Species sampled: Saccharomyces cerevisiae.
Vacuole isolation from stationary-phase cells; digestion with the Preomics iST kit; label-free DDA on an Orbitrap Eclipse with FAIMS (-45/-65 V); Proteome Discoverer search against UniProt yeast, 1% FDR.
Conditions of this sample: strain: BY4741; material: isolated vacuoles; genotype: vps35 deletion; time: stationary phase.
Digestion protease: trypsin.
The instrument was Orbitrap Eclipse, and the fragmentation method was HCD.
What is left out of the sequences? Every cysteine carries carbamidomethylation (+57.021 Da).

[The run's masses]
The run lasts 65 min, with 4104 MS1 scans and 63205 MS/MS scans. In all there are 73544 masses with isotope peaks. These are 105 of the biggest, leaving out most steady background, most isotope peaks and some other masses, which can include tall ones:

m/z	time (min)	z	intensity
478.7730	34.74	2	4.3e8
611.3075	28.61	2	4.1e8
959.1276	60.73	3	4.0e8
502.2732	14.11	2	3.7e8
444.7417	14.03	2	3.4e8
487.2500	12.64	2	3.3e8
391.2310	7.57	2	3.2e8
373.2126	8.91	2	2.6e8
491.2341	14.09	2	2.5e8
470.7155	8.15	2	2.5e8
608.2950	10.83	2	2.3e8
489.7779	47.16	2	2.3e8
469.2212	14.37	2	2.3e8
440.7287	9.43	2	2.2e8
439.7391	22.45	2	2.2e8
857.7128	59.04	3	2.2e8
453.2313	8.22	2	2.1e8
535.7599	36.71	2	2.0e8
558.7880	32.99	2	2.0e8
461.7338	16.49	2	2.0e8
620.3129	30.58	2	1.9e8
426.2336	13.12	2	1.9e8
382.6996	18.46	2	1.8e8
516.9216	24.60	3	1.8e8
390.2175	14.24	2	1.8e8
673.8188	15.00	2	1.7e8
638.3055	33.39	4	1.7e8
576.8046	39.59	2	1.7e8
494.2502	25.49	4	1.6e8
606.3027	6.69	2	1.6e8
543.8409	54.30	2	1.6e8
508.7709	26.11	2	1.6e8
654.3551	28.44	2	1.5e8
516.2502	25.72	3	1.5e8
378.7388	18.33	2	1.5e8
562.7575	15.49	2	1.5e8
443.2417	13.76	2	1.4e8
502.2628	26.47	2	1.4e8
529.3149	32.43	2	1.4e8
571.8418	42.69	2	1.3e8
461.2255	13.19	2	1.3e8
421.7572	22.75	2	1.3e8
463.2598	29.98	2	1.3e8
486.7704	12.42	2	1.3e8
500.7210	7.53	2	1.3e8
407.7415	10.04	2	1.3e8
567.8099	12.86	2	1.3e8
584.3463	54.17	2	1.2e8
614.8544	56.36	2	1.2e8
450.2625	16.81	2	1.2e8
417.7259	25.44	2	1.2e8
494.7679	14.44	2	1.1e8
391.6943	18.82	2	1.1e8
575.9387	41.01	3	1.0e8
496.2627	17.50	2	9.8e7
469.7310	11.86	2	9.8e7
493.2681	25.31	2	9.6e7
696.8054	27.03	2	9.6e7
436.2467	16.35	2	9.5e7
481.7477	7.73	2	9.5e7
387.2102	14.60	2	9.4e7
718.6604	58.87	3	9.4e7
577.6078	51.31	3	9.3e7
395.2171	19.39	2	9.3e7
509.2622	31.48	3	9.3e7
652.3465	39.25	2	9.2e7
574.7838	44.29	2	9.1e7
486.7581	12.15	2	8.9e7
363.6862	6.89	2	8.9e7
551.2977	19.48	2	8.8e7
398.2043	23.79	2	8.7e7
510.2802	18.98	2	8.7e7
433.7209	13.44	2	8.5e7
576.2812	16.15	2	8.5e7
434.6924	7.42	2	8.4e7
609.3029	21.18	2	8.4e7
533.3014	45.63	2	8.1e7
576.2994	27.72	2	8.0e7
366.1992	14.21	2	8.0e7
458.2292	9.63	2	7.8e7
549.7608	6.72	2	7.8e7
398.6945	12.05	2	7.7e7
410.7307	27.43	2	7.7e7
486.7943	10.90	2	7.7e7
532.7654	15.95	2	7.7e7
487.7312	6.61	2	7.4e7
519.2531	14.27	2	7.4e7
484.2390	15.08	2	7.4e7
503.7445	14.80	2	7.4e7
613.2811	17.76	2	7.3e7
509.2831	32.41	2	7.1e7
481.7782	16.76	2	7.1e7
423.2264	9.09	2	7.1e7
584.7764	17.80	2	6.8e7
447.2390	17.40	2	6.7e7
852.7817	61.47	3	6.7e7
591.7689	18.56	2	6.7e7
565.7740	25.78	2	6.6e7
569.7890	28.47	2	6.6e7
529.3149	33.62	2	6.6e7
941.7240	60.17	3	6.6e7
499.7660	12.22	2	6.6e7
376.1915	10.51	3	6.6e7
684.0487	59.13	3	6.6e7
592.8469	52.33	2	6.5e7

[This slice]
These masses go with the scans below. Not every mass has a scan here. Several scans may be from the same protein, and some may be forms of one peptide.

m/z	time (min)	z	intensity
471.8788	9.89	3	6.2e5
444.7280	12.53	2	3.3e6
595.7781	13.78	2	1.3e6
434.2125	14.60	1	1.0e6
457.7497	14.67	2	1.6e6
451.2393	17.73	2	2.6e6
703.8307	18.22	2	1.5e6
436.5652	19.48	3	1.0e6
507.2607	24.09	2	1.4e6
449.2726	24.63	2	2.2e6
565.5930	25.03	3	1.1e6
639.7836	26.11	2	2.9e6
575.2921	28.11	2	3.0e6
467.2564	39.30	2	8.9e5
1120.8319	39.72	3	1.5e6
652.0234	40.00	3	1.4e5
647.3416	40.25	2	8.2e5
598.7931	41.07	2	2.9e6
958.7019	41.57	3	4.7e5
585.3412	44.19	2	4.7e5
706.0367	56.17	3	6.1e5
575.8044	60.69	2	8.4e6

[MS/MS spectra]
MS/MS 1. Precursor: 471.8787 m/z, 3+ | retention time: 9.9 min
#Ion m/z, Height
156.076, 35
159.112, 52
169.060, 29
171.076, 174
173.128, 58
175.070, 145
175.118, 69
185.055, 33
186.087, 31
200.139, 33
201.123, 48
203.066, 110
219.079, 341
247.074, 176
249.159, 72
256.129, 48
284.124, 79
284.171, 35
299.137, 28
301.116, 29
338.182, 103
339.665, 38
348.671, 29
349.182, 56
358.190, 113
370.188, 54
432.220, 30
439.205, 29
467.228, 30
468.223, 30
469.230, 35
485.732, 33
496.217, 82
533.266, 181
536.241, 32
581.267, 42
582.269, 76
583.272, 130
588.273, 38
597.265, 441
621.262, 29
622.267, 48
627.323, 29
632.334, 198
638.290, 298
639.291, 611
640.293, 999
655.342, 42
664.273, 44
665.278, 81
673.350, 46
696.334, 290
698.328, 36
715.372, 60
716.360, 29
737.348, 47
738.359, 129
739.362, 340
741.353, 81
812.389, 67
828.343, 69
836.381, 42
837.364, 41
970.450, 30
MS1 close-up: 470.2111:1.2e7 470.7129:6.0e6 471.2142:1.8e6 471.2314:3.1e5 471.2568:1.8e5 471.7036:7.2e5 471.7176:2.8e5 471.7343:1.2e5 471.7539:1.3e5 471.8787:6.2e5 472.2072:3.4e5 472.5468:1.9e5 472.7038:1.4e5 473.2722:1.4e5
Matches:
  ANEESAADNLDHK (90%)
Labelled peaks: 741.35 [y6]; 812.39 [y7]; 284.17 [y2]; 485.73 [y9^2]; 186.09 [b2]; 970.45 [y9]; 169.06 [b2-NH3]

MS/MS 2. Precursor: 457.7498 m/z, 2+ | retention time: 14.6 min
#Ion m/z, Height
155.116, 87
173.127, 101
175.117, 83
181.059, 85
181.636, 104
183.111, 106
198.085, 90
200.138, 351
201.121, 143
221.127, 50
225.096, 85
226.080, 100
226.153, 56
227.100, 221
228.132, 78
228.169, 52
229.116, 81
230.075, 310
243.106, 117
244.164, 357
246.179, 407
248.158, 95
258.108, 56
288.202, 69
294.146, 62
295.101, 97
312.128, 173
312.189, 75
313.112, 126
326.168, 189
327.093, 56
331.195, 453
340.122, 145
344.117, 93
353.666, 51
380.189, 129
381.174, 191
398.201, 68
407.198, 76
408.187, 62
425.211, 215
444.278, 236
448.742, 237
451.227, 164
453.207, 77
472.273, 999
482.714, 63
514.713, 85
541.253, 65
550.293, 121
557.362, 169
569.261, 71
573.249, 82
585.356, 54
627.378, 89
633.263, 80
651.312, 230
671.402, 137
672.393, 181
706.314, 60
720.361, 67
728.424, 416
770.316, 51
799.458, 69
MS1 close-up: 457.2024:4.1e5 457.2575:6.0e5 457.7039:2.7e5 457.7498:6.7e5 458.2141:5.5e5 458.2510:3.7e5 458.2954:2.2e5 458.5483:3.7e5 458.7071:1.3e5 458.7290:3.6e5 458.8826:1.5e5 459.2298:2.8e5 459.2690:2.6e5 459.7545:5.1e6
Matches:
  QNSIPEVK (99%)
Labelled peaks: 472.27 [y4]; 246.18 [y2]; 448.74 [prec-H2O^2]; 425.21 [b4-H2O]; 326.17 [int. PEV]; 672.39 [y6]; 312.13 [b3-H2O]; 313.11 [b3-NH3]; 243.11 [b2]; 226.08 [b2-NH3]; 225.10 [b2-H2O]; 585.36 [y5]; 228.17 [y2-H2O]

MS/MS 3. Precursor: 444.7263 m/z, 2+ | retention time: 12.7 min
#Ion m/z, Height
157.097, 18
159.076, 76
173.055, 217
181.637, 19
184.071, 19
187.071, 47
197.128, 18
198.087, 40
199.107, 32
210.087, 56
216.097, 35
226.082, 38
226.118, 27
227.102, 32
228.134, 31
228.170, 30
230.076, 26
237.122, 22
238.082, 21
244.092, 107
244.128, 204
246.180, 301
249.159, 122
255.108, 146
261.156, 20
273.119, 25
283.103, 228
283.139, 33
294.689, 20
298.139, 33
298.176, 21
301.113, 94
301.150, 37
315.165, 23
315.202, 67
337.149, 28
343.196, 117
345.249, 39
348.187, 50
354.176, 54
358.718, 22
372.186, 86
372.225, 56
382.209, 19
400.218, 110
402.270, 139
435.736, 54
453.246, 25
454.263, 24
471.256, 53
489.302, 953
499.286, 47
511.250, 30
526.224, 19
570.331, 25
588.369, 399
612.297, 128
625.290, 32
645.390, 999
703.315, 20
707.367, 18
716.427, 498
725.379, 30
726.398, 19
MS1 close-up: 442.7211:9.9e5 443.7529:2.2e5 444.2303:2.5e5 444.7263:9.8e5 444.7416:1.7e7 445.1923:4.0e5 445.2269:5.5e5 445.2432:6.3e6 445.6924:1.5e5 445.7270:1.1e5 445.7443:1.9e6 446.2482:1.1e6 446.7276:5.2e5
Matches:
  YLTYSNK (90%)
Labelled peaks: 244.13 [y2-NH3]; 612.30 [y5]; 249.16 [a2]; 348.19 [y3]; 298.14 [y5-NH3^2]; 725.38 [y6]; 511.25 [y4]; 261.16 [y2]; 707.37 [y6-H2O]
Probable second peptide in the scan: GDAGVSGVVK [z=2] - 173.06 [b2]; 244.09 [b3]; 246.18 [y2]; 301.11 [b4]; 345.25 [y3]; 402.27 [y4]; 489.30 [y5]; 588.37 [y6]; 645.39 [y7]; 716.43 [y8]

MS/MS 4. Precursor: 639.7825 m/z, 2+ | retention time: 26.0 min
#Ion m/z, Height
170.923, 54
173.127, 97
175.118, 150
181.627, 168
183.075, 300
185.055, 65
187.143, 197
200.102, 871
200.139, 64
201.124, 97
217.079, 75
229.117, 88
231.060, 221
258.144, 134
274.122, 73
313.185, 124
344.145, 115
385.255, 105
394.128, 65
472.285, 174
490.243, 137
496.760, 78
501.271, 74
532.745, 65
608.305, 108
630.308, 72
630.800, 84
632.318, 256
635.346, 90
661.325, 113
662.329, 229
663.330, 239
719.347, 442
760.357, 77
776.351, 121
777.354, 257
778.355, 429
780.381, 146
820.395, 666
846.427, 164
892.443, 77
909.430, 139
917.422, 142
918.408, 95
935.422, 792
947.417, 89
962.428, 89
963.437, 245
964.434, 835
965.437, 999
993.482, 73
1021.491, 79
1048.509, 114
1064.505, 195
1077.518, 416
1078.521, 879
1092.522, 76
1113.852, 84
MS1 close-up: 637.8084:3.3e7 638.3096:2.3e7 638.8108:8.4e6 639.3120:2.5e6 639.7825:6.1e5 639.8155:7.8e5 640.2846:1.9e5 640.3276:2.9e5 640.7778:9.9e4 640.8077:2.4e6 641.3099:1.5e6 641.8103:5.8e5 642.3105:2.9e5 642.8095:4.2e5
Matches:
  DDLDTSCSPIR (99%)
Labelled peaks: 935.42 [y8]; 820.40 [y7]; 719.35 [y6]; 632.32 [y5]; 231.06 [b2]; 472.29 [y4]; 175.12 [y1]; 917.42 [y8-H2O]; 344.15 [b3]; 1048.51 [y9]; 385.26 [y3]; 918.41 [y8-NH3]

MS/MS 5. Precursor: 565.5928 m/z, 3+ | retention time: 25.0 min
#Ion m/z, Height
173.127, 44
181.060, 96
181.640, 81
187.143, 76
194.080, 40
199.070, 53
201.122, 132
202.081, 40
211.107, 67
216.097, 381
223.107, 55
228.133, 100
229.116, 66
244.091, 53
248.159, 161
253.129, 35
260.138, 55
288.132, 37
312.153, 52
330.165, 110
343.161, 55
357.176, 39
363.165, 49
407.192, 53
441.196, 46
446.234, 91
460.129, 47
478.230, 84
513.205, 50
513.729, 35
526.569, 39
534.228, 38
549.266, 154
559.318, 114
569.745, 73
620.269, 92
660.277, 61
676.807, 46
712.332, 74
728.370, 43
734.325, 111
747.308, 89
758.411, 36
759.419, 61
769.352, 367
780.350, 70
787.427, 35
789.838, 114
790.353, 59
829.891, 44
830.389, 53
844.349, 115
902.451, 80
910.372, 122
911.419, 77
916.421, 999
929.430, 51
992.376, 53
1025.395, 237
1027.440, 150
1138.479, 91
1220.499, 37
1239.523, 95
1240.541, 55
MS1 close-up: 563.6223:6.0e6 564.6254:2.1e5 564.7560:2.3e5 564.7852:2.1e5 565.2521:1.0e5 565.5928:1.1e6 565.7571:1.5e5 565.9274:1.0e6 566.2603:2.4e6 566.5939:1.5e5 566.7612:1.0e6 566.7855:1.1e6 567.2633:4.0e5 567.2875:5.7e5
Matches:
  VQDLTIDYSHCDTK (99%)
Labelled peaks: 1025.40 [y8]; 248.16 [y2]; 910.37 [y7]; 789.84 [y13-NH3^2]; 734.33 [y12^2]; 330.17 [int. DLT]; 228.13 [b2]; 1239.52 [y10]; 620.27 [y10^2]; 1138.48 [y9]; 747.31 [y6]; 569.75 [y9^2]; 211.11 [b2-NH3]; 660.28 [y5]; 343.16 [b3]; 312.15 [int. DLT-H2O]; 513.21 [y8^2]; 676.81 [y11^2]; 357.18 [int. QDL]
Probable second peptide in the scan: SQFGYAAMEK [z=2] - 216.10 [b2]; 363.17 [b3]; 407.19 [y3]; 478.23 [y4]; 549.27 [y5]; 712.33 [y6]; 769.35 [y7]; 916.42 [y8]

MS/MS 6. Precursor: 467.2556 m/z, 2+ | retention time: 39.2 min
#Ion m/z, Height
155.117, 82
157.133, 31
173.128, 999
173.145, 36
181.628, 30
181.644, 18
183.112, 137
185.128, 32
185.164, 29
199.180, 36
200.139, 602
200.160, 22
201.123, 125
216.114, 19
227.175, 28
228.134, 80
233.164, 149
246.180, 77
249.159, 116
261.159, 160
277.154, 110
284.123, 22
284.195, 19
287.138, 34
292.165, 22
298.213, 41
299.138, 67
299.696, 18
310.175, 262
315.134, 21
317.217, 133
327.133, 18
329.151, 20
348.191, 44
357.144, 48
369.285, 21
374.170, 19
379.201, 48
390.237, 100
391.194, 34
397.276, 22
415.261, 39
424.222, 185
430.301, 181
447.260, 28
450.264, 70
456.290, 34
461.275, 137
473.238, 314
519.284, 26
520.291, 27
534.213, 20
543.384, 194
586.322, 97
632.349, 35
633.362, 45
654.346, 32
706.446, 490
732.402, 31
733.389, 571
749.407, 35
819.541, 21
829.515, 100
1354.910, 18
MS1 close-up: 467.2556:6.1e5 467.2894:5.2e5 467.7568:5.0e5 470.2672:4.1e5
Matches:
  SIFIYYK (98%)
Labelled peaks: 173.13 [a2]; 733.39 [y5]; 473.24 [y3]; 310.18 [y2]; 424.22 [int. FIY]; 261.16 [int. IF]; 233.16 [int. IF-CO]; 461.28 [b4]; 183.11 [b2-H2O]; 201.12 [b2]; 249.16 [int. IY-CO]; 277.15 [int. IY]; 586.32 [y4]; 299.14 [int. YY-CO]; 348.19 [b3]; 292.17 [y2-H2O]; 327.13 [int. YY]

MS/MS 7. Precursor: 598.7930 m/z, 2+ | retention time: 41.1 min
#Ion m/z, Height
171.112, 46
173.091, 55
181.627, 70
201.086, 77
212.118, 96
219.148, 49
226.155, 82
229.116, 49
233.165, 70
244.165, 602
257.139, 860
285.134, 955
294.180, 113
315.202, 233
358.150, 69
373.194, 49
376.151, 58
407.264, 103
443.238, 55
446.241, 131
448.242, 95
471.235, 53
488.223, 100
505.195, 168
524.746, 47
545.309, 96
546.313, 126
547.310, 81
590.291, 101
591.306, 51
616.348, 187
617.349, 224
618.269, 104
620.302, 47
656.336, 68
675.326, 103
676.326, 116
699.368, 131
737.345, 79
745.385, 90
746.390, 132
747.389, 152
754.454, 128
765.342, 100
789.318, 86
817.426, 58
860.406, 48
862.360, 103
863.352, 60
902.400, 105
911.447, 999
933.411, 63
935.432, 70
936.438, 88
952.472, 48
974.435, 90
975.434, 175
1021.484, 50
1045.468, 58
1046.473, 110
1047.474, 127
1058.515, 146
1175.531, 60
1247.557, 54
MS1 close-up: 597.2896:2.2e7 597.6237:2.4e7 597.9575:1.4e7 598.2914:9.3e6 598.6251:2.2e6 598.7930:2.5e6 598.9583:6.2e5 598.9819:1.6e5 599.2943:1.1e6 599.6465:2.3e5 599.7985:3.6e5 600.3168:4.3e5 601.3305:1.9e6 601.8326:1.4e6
Matches: no confident match

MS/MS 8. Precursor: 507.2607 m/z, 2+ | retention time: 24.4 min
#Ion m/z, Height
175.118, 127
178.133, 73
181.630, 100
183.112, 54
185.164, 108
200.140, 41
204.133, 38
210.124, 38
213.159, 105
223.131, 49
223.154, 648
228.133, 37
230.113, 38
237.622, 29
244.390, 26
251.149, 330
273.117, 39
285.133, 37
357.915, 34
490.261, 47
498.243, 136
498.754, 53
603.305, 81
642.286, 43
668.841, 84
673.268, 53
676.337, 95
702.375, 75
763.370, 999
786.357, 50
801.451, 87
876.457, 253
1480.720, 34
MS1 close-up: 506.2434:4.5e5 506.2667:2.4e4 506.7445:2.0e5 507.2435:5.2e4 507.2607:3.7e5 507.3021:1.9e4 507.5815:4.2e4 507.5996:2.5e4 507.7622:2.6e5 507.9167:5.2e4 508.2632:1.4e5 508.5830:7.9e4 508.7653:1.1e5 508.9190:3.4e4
Matches:
  HISWSIDR (99%)
Labelled peaks: 763.37 [y6]; 223.15 [a2]; 251.15 [b2]; 876.46 [y7]; 175.12 [y1]; 676.34 [y5]; 498.75 [prec-NH3^2]; 490.26 [y4]; 273.12 [y2-NH3]

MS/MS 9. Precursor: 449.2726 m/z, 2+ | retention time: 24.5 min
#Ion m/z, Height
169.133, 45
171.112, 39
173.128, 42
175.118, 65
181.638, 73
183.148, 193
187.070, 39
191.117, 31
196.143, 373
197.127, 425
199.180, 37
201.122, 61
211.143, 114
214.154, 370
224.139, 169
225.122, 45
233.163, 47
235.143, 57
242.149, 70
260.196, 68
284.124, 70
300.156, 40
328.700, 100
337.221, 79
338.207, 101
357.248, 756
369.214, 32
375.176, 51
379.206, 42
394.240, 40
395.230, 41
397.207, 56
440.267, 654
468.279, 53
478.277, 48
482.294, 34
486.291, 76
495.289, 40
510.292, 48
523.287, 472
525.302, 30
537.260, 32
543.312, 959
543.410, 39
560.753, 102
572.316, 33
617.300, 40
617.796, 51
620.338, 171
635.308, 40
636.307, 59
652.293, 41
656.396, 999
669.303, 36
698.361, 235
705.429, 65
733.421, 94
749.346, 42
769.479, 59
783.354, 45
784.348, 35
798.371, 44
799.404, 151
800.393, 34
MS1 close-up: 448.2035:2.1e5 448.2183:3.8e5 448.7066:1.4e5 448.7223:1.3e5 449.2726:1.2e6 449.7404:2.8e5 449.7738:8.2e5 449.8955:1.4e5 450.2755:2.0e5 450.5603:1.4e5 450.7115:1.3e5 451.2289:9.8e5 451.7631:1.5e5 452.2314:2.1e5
Matches:
  QILGEPIK (99%)
Labelled peaks: 656.40 [y6]; 543.31 [y5]; 357.25 [y3]; 440.27 [prec-H2O^2]; 523.29 [b5-H2O]; 214.15 [a2]; 183.15 [int. PI-CO]; 620.34 [b6-H2O]; 224.14 [b2-H2O]; 211.14 [int. PI]; 338.21 [b3-NH3]; 328.70 [y6^2]; 733.42 [b7-H2O]; 337.22 [b3-H2O]; 486.29 [y4]; 284.12 [int. GEP]; 242.15 [b2]; 260.20 [y2]; 769.48 [y7]; 397.21 [int. LGEP]; 468.28 [y4-H2O]; 225.12 [b2-NH3]; 395.23 [b4-NH3]; 394.24 [b4-H2O]; 300.16 [int. LGE]; 187.07 [int. GE]; 171.11 [int. LG]; 525.30 [y5-H2O]

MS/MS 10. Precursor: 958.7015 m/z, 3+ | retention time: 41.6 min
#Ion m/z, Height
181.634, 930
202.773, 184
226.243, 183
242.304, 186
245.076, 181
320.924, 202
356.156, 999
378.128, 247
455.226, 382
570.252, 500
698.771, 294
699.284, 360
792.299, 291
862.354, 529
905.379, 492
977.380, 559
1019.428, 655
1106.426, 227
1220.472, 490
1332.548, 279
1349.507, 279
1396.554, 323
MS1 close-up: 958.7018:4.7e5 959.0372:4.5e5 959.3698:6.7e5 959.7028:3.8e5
Matches:
  AM(ox)GDHTYLNFDDEENEDYEDVHAE (99%)
Labelled peaks: 356.16 [y3]; 1019.43 [b9]; 977.38 [y8]; 862.35 [y7]; 570.25 [y5]; 905.38 [b8]; 1220.47 [y10]; 455.23 [y4]; 699.28 [y6]; 1396.55 [b12]; 698.77 [b12^2]; 792.30 [b7]; 1349.51 [y11]; 1332.55 [b12-CH4SO]; 378.13 [int. FDD]; 1106.43 [y9]; 245.08 [int. DE]

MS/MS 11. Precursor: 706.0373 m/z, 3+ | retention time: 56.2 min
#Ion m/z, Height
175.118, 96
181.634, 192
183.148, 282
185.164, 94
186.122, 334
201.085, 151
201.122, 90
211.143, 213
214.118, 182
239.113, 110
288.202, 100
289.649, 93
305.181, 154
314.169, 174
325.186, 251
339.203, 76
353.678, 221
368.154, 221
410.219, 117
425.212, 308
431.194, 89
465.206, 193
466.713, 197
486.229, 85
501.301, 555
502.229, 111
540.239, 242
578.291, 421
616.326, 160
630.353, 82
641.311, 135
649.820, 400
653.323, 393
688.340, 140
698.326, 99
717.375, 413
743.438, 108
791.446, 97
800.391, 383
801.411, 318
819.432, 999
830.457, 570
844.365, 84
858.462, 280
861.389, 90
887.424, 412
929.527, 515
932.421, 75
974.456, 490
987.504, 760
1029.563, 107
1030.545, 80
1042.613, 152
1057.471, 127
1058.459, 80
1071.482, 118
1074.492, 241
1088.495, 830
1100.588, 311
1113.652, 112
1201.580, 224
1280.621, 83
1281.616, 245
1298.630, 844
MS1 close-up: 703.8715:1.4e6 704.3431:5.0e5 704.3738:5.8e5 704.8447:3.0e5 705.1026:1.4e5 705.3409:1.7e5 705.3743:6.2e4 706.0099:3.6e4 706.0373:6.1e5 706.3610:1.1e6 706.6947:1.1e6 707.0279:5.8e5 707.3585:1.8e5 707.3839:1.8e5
Matches:
  NVSNAFNNAAAIVITDPVTGK (99%)
Labelled peaks: 830.46 [y8]; 501.30 [y5]; 929.53 [y9]; 717.38 [y7]; 186.12 [a2]; 1074.49 [b11]; 214.12 [b2]; 616.33 [y6]; 305.18 [y3]; 1042.61 [y10]; 1057.47 [b11-NH3]; 1113.65 [y11]; 861.39 [b8]; 486.23 [b5]; 932.42 [b9]
Probable second peptide in the scan: HTEPLQLPLNSSFLDYSR [z=3] - 175.12 [y1]; 239.11 [b2]; 368.15 [b3]; 425.21 [y3]; 465.21 [b4]; 540.24 [y4]; 578.29 [b5]; 653.32 [y5]; 800.39 [y6]; 819.43 [b7]; 887.42 [y7]; 974.46 [y8]; 1029.56 [b9]; 1088.50 [y9]; 1201.58 [y10]; 1298.63 [y11]

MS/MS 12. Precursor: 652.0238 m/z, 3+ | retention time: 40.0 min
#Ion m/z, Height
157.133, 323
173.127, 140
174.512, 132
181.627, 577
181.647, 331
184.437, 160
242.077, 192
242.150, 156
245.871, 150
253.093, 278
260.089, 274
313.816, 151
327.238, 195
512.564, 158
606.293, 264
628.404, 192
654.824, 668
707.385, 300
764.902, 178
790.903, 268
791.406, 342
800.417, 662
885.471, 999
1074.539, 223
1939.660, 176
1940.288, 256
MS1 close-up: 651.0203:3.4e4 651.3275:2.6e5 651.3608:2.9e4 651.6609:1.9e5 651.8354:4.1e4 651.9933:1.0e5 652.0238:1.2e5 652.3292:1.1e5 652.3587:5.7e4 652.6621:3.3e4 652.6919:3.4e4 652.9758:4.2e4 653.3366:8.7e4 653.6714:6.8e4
Matches:
  ALGIADGERESQVPISALK (90%)
Labelled peaks: 885.47 [y17^2]; 654.82 [b13-H2O^2]; 800.42 [y15^2]; 791.41 [y15-H2O^2]; 157.13 [a2]; 707.39 [y13^2]; 628.40 [y6]; 764.90 [y14^2]; 242.15 [b3]

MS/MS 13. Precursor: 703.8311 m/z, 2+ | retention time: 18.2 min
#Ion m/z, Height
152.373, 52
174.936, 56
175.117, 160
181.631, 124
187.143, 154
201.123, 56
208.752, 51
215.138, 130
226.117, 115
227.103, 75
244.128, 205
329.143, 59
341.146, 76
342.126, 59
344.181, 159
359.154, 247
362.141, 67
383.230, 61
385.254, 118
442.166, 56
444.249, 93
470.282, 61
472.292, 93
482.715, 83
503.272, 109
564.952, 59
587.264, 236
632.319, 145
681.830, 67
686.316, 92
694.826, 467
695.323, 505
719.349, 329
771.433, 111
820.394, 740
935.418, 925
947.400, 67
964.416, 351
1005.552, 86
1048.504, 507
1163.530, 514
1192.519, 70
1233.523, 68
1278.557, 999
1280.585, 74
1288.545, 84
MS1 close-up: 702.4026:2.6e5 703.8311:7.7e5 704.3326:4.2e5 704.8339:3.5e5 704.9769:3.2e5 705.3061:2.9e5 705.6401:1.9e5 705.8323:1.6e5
Compared with scan 4, the neutral mass is about 128.10 Da heavier. Recurring here: scan 4's y1, y3, y5, y6, y7, y8 and y9. Shifted by that mass: scan 4's b2 to 359.15 (b3 here).
Matches:
  KDDLDTSCSPIR (99%)
Labelled peaks: 1278.56 [y11]; 935.42 [y8]; 820.39 [y7]; 1163.53 [y10]; 1048.50 [y9]; 695.32 [prec-NH3^2]; 694.83 [prec-H2O^2]; 719.35 [y6]; 359.15 [b3]; 587.26 [b5]; 244.13 [b2]; 175.12 [y1]; 632.32 [y5]; 385.25 [y3]; 226.12 [b2-H2O]; 341.15 [b3-H2O]; 227.10 [b2-NH3]; 342.13 [b3-NH3]

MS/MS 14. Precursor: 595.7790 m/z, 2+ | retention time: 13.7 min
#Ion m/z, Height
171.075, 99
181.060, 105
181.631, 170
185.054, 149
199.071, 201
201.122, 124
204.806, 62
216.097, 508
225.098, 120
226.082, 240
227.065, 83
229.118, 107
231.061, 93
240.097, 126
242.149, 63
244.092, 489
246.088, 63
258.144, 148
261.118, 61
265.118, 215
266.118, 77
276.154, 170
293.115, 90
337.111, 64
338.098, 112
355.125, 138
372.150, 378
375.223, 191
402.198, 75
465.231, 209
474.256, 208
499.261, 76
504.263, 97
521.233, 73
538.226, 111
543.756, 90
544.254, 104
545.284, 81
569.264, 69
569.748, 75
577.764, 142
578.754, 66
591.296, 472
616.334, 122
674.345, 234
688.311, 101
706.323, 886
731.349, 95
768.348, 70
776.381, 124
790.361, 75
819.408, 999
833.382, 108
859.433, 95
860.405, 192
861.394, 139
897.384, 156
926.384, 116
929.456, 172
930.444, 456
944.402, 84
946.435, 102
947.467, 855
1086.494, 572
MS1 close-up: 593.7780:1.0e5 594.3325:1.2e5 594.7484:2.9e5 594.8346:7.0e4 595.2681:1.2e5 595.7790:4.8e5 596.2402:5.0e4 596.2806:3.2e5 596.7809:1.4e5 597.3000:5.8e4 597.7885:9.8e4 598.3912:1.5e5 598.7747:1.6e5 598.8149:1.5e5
Matches:
  NEQLDSEVEK (99%)
Labelled peaks: 819.41 [y7]; 706.32 [y6]; 947.47 [y8]; 216.10 [a2]; 244.09 [b2]; 591.30 [y5]; 930.44 [y8-NH3]; 372.15 [b3]; 226.08 [b2-H2O]; 465.23 [y8-H2O^2]; 375.22 [y3]; 929.46 [y8-H2O]; 276.15 [y2]; 897.38 [b8-H2O]; 258.14 [y2-H2O]; 355.13 [b3-NH3]; 201.12 [int. LD-CO]; 229.12 [int. LD]; 688.31 [y6-H2O]; 504.26 [y4]; 227.07 [b2-NH3]; 242.15 [int. QL]

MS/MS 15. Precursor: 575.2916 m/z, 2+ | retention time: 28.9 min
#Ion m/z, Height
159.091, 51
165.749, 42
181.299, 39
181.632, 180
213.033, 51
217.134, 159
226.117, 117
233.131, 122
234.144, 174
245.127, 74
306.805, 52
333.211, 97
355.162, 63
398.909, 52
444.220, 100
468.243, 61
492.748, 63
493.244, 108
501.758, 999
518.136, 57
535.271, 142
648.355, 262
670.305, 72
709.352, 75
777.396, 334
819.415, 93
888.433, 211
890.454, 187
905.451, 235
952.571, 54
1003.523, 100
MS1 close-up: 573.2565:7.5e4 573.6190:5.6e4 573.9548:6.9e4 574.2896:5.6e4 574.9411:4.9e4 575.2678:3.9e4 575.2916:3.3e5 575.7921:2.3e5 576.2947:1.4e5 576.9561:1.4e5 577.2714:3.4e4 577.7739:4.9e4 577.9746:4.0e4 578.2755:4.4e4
Matches:
  FPQELSDVSK (99%)
Labelled peaks: 501.76 [y9^2]; 777.40 [y7]; 648.36 [y6]; 905.45 [y8]; 888.43 [y8-NH3]; 234.14 [y2]; 217.13 [a2]; 535.27 [y5]; 226.12 [int. PQ]; 493.24 [y9-NH3^2]; 444.22 [y8-H2O^2]; 333.21 [y3]; 245.13 [b2]; 670.31 [int. PQELSD]; 492.75 [y9-H2O^2]; 355.16 [int. PQE]; 468.24 [int. PQEL]

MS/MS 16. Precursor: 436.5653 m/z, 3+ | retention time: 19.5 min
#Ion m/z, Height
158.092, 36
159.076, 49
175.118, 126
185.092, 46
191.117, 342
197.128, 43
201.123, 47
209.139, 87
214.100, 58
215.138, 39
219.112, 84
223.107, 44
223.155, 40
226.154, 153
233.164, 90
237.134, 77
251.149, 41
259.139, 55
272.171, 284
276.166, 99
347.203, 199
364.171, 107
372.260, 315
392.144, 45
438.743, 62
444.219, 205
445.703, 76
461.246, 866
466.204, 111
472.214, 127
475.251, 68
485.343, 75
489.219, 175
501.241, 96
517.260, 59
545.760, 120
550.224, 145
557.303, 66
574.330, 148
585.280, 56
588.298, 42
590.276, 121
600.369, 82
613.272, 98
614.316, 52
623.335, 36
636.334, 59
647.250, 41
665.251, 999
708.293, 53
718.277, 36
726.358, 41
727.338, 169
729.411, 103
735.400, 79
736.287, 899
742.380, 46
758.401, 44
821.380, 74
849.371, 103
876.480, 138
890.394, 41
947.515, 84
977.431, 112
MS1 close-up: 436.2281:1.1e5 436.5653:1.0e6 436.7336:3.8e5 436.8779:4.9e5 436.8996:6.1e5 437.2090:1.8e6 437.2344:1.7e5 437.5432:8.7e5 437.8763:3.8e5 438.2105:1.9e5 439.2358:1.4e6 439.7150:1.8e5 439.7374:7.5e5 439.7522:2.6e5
Matches:
  ASTTAFEDIPKK (90%)
Labelled peaks: 372.26 [y3]; 876.48 [y7]; 729.41 [y6]; 947.52 [y8]; 600.37 [y5]; 485.34 [y4]; 438.74 [y7^2]; 159.08 [b2]

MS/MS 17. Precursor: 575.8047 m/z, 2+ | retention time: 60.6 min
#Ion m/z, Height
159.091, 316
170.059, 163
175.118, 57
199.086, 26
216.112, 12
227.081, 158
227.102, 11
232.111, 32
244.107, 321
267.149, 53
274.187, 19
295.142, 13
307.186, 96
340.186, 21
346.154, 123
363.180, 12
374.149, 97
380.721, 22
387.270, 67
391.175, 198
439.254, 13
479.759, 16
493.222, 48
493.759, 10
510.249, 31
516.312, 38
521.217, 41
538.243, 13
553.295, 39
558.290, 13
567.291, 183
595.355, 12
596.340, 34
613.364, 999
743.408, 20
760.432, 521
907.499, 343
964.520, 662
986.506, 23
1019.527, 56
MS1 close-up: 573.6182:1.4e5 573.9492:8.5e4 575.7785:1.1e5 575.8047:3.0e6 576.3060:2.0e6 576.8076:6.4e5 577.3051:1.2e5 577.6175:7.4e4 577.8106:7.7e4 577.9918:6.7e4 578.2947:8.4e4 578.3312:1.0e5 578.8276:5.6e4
Matches:
  WGFFPELVR (99%)
Labelled peaks: 613.36 [y5]; 964.52 [y8]; 760.43 [y6]; 907.50 [y7]; 244.11 [b2]; 159.09 [imm W]; 391.18 [b3]; 567.29 [prec-NH3^2]; 307.19 [y5^2]; 387.27 [y3]; 175.12 [y1]; 267.15 [int. FF-CO]; 516.31 [y4]; 596.34 [y5-NH3]; 510.25 [a4]; 380.72 [y6^2]; 340.19 [int. PEL]; 743.41 [y6-NH3]; 274.19 [y2]; 538.24 [b4]; 295.14 [int. FF]; 439.25 [int. PELV]; 595.36 [y5-H2O]; 216.11 [a2]; 363.18 [a3]; 227.10 [int. PE]

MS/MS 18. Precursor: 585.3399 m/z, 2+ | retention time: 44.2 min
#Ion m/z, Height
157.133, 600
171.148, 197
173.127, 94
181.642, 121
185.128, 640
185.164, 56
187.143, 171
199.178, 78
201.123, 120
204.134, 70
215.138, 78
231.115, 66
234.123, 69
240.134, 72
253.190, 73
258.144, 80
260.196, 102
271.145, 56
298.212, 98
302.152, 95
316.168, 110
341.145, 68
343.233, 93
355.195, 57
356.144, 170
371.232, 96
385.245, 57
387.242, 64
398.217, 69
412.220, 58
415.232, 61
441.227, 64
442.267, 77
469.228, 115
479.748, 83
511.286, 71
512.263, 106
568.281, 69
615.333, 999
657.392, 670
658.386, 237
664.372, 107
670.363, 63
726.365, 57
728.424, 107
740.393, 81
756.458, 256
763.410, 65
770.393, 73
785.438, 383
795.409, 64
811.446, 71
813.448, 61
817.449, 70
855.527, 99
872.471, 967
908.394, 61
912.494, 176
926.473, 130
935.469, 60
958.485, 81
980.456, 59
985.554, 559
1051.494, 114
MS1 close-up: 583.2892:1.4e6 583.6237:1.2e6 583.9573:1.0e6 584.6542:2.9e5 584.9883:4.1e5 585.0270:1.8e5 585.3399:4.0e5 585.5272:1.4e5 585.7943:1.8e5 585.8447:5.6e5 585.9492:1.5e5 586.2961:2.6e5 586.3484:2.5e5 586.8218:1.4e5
Matches:
  ALLSGIPEEIK (99%)
Labelled peaks: 615.33 [y5]; 872.47 [y8]; 185.13 [b2]; 157.13 [a2]; 985.55 [y9]; 785.44 [y7]; 356.14 [int. PEE]; 201.12 [int. LS]; 469.23 [int. IPEE]; 728.42 [y6]; 260.20 [y2]; 298.21 [b3]; 371.23 [y3-H2O]; 173.13 [int. LS-CO]; 258.14 [int. LSG]; 442.27 [b5]; 240.13 [int. LSG-H2O]; 385.25 [b4]; 355.20 [int. SGIP]

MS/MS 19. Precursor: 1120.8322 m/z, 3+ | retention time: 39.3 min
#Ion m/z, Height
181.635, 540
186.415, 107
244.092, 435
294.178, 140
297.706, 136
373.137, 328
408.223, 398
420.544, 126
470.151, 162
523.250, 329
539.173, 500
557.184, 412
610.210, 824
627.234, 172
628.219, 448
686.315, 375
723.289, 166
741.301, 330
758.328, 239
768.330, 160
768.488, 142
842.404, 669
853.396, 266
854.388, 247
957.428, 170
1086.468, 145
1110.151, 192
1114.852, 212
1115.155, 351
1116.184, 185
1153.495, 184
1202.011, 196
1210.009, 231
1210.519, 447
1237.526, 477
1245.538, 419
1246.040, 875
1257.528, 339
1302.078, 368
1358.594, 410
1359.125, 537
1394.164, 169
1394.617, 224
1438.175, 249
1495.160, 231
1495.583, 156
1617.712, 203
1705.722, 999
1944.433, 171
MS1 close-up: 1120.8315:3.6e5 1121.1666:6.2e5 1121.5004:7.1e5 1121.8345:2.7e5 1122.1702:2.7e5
Matches: unassigned

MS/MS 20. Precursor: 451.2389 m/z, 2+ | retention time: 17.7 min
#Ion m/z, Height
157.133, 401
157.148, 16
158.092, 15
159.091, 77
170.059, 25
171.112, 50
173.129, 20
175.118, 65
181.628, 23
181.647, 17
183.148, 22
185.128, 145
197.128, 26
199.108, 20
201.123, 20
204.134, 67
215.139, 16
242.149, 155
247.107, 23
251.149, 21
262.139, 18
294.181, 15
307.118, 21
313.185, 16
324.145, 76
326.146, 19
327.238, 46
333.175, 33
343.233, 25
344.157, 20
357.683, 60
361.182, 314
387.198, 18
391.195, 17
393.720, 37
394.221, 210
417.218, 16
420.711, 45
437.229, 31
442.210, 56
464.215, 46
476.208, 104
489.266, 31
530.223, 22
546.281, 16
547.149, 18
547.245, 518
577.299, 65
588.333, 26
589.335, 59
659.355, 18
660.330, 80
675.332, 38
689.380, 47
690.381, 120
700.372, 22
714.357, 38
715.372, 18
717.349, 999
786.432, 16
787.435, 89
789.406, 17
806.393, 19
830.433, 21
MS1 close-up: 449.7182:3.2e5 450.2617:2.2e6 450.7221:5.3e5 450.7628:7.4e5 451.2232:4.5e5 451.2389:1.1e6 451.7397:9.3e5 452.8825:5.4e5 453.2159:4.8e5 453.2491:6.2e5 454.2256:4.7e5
Matches:
  ALGIADGER (99%)
Labelled peaks: 717.35 [y7]; 547.25 [y5]; 157.13 [a2]; 361.18 [y3]; 242.15 [b3]; 185.13 [b2]; 476.21 [y4]; 660.33 [y6]; 175.12 [y1]; 171.11 [int. LG]; 530.22 [y5-NH3]; 830.43 [y8]; 344.16 [y3-NH3]; 158.09 [y1-NH3]
Probable second peptide in the scan: WHIMEGK [z=2] - 204.13 [y2]; 324.15 [b2]; 333.18 [y3]; 437.23 [b3]; 464.22 [y4]; 577.30 [y5]; 714.36 [y6]

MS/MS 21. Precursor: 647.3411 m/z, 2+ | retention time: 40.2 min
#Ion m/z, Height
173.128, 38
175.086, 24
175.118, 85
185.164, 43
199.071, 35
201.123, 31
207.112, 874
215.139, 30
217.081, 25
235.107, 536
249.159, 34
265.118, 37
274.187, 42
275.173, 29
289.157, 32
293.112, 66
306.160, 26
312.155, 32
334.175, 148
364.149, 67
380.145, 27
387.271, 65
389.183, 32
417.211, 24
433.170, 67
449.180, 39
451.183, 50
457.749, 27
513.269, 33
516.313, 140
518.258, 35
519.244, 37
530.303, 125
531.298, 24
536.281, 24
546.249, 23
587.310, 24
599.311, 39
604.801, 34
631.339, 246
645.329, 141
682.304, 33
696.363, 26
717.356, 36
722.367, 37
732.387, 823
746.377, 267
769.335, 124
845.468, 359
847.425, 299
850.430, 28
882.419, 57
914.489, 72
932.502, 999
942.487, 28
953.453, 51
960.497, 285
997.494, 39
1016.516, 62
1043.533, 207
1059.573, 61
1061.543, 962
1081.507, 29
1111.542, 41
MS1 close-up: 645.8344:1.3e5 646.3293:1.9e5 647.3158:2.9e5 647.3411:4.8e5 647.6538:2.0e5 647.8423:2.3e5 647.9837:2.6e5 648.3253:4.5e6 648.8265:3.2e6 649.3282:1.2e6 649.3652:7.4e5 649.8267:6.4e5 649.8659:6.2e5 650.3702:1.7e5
Matches:
  SFVLTTN(deam)GAIGGR (99%)
Labelled peaks: 207.11 [a2]; 235.11 [b2]; 847.43 [y9]; 746.38 [y8]; 631.34 [b6-H2O]; 334.18 [b3]; 645.33 [y7]; 530.30 [y6]; 175.12 [y1]; 1059.57 [y11]; 289.16 [y3]

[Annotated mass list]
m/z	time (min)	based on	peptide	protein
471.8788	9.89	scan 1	ANEESAADNLDHK	RSC9
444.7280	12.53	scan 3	YLTYSNK	RSC9
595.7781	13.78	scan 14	NEQLDSEVEK	TPM2
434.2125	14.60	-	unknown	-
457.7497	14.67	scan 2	QNSIPEVK	RSC9 (or a close relative)
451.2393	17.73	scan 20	ALGIADGER	RSC9
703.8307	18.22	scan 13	KDDLDTSCSPIR	CDC50
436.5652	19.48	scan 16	ASTTAFEDIPKK	CDC50
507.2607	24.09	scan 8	HISWSIDR	CDC50
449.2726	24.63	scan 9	QILGEPIK	CDC50
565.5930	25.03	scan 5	VQDLTIDYSHCDTK	CDC50
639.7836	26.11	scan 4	DDLDTSCSPIR	CDC50
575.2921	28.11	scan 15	FPQELSDVSK	RSC9
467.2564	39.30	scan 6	SIFIYYK	CDC50
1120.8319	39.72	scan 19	unknown	-
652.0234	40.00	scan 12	ALGIADGERESQVPISALK	RSC9
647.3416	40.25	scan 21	SFVLTTN(deam)GAIGGR	CDC50
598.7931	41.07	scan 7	unknown	-
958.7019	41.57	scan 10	AM(ox)GDHTYLNFDDEENEDYEDVHAE	CDC50
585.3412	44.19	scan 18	ALLSGIPEEIK	RSC9
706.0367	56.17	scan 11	NVSNAFNNAAAIVITDPVTGK	RSC9
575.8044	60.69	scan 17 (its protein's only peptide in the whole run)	WGFFPELVR	YDC1 (rests on one peptide)

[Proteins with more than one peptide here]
- Scans 1, 2, 3, 11, 12, 15, 18 and 20: 8 peptides of Chromatin structure-remodeling complex subunit RSC9 (RSC9, Q03124). These scans cover residues 88-98, 104-110, 275-287, 444-464, 478-496 and 511-528 of its 581 residues. 1 of the peptides could also come from a close relative.
- Scans 4, 5, 6, 8, 9, 10, 13, 16 and 21: 9 peptides of Phospholipid-transporting ATPase accessory subunit CDC50 (CDC50, P25656). These scans cover residues 70-95, 136-142, 161-180, 221-228, 316-328 and 360-383 of its 391 residues.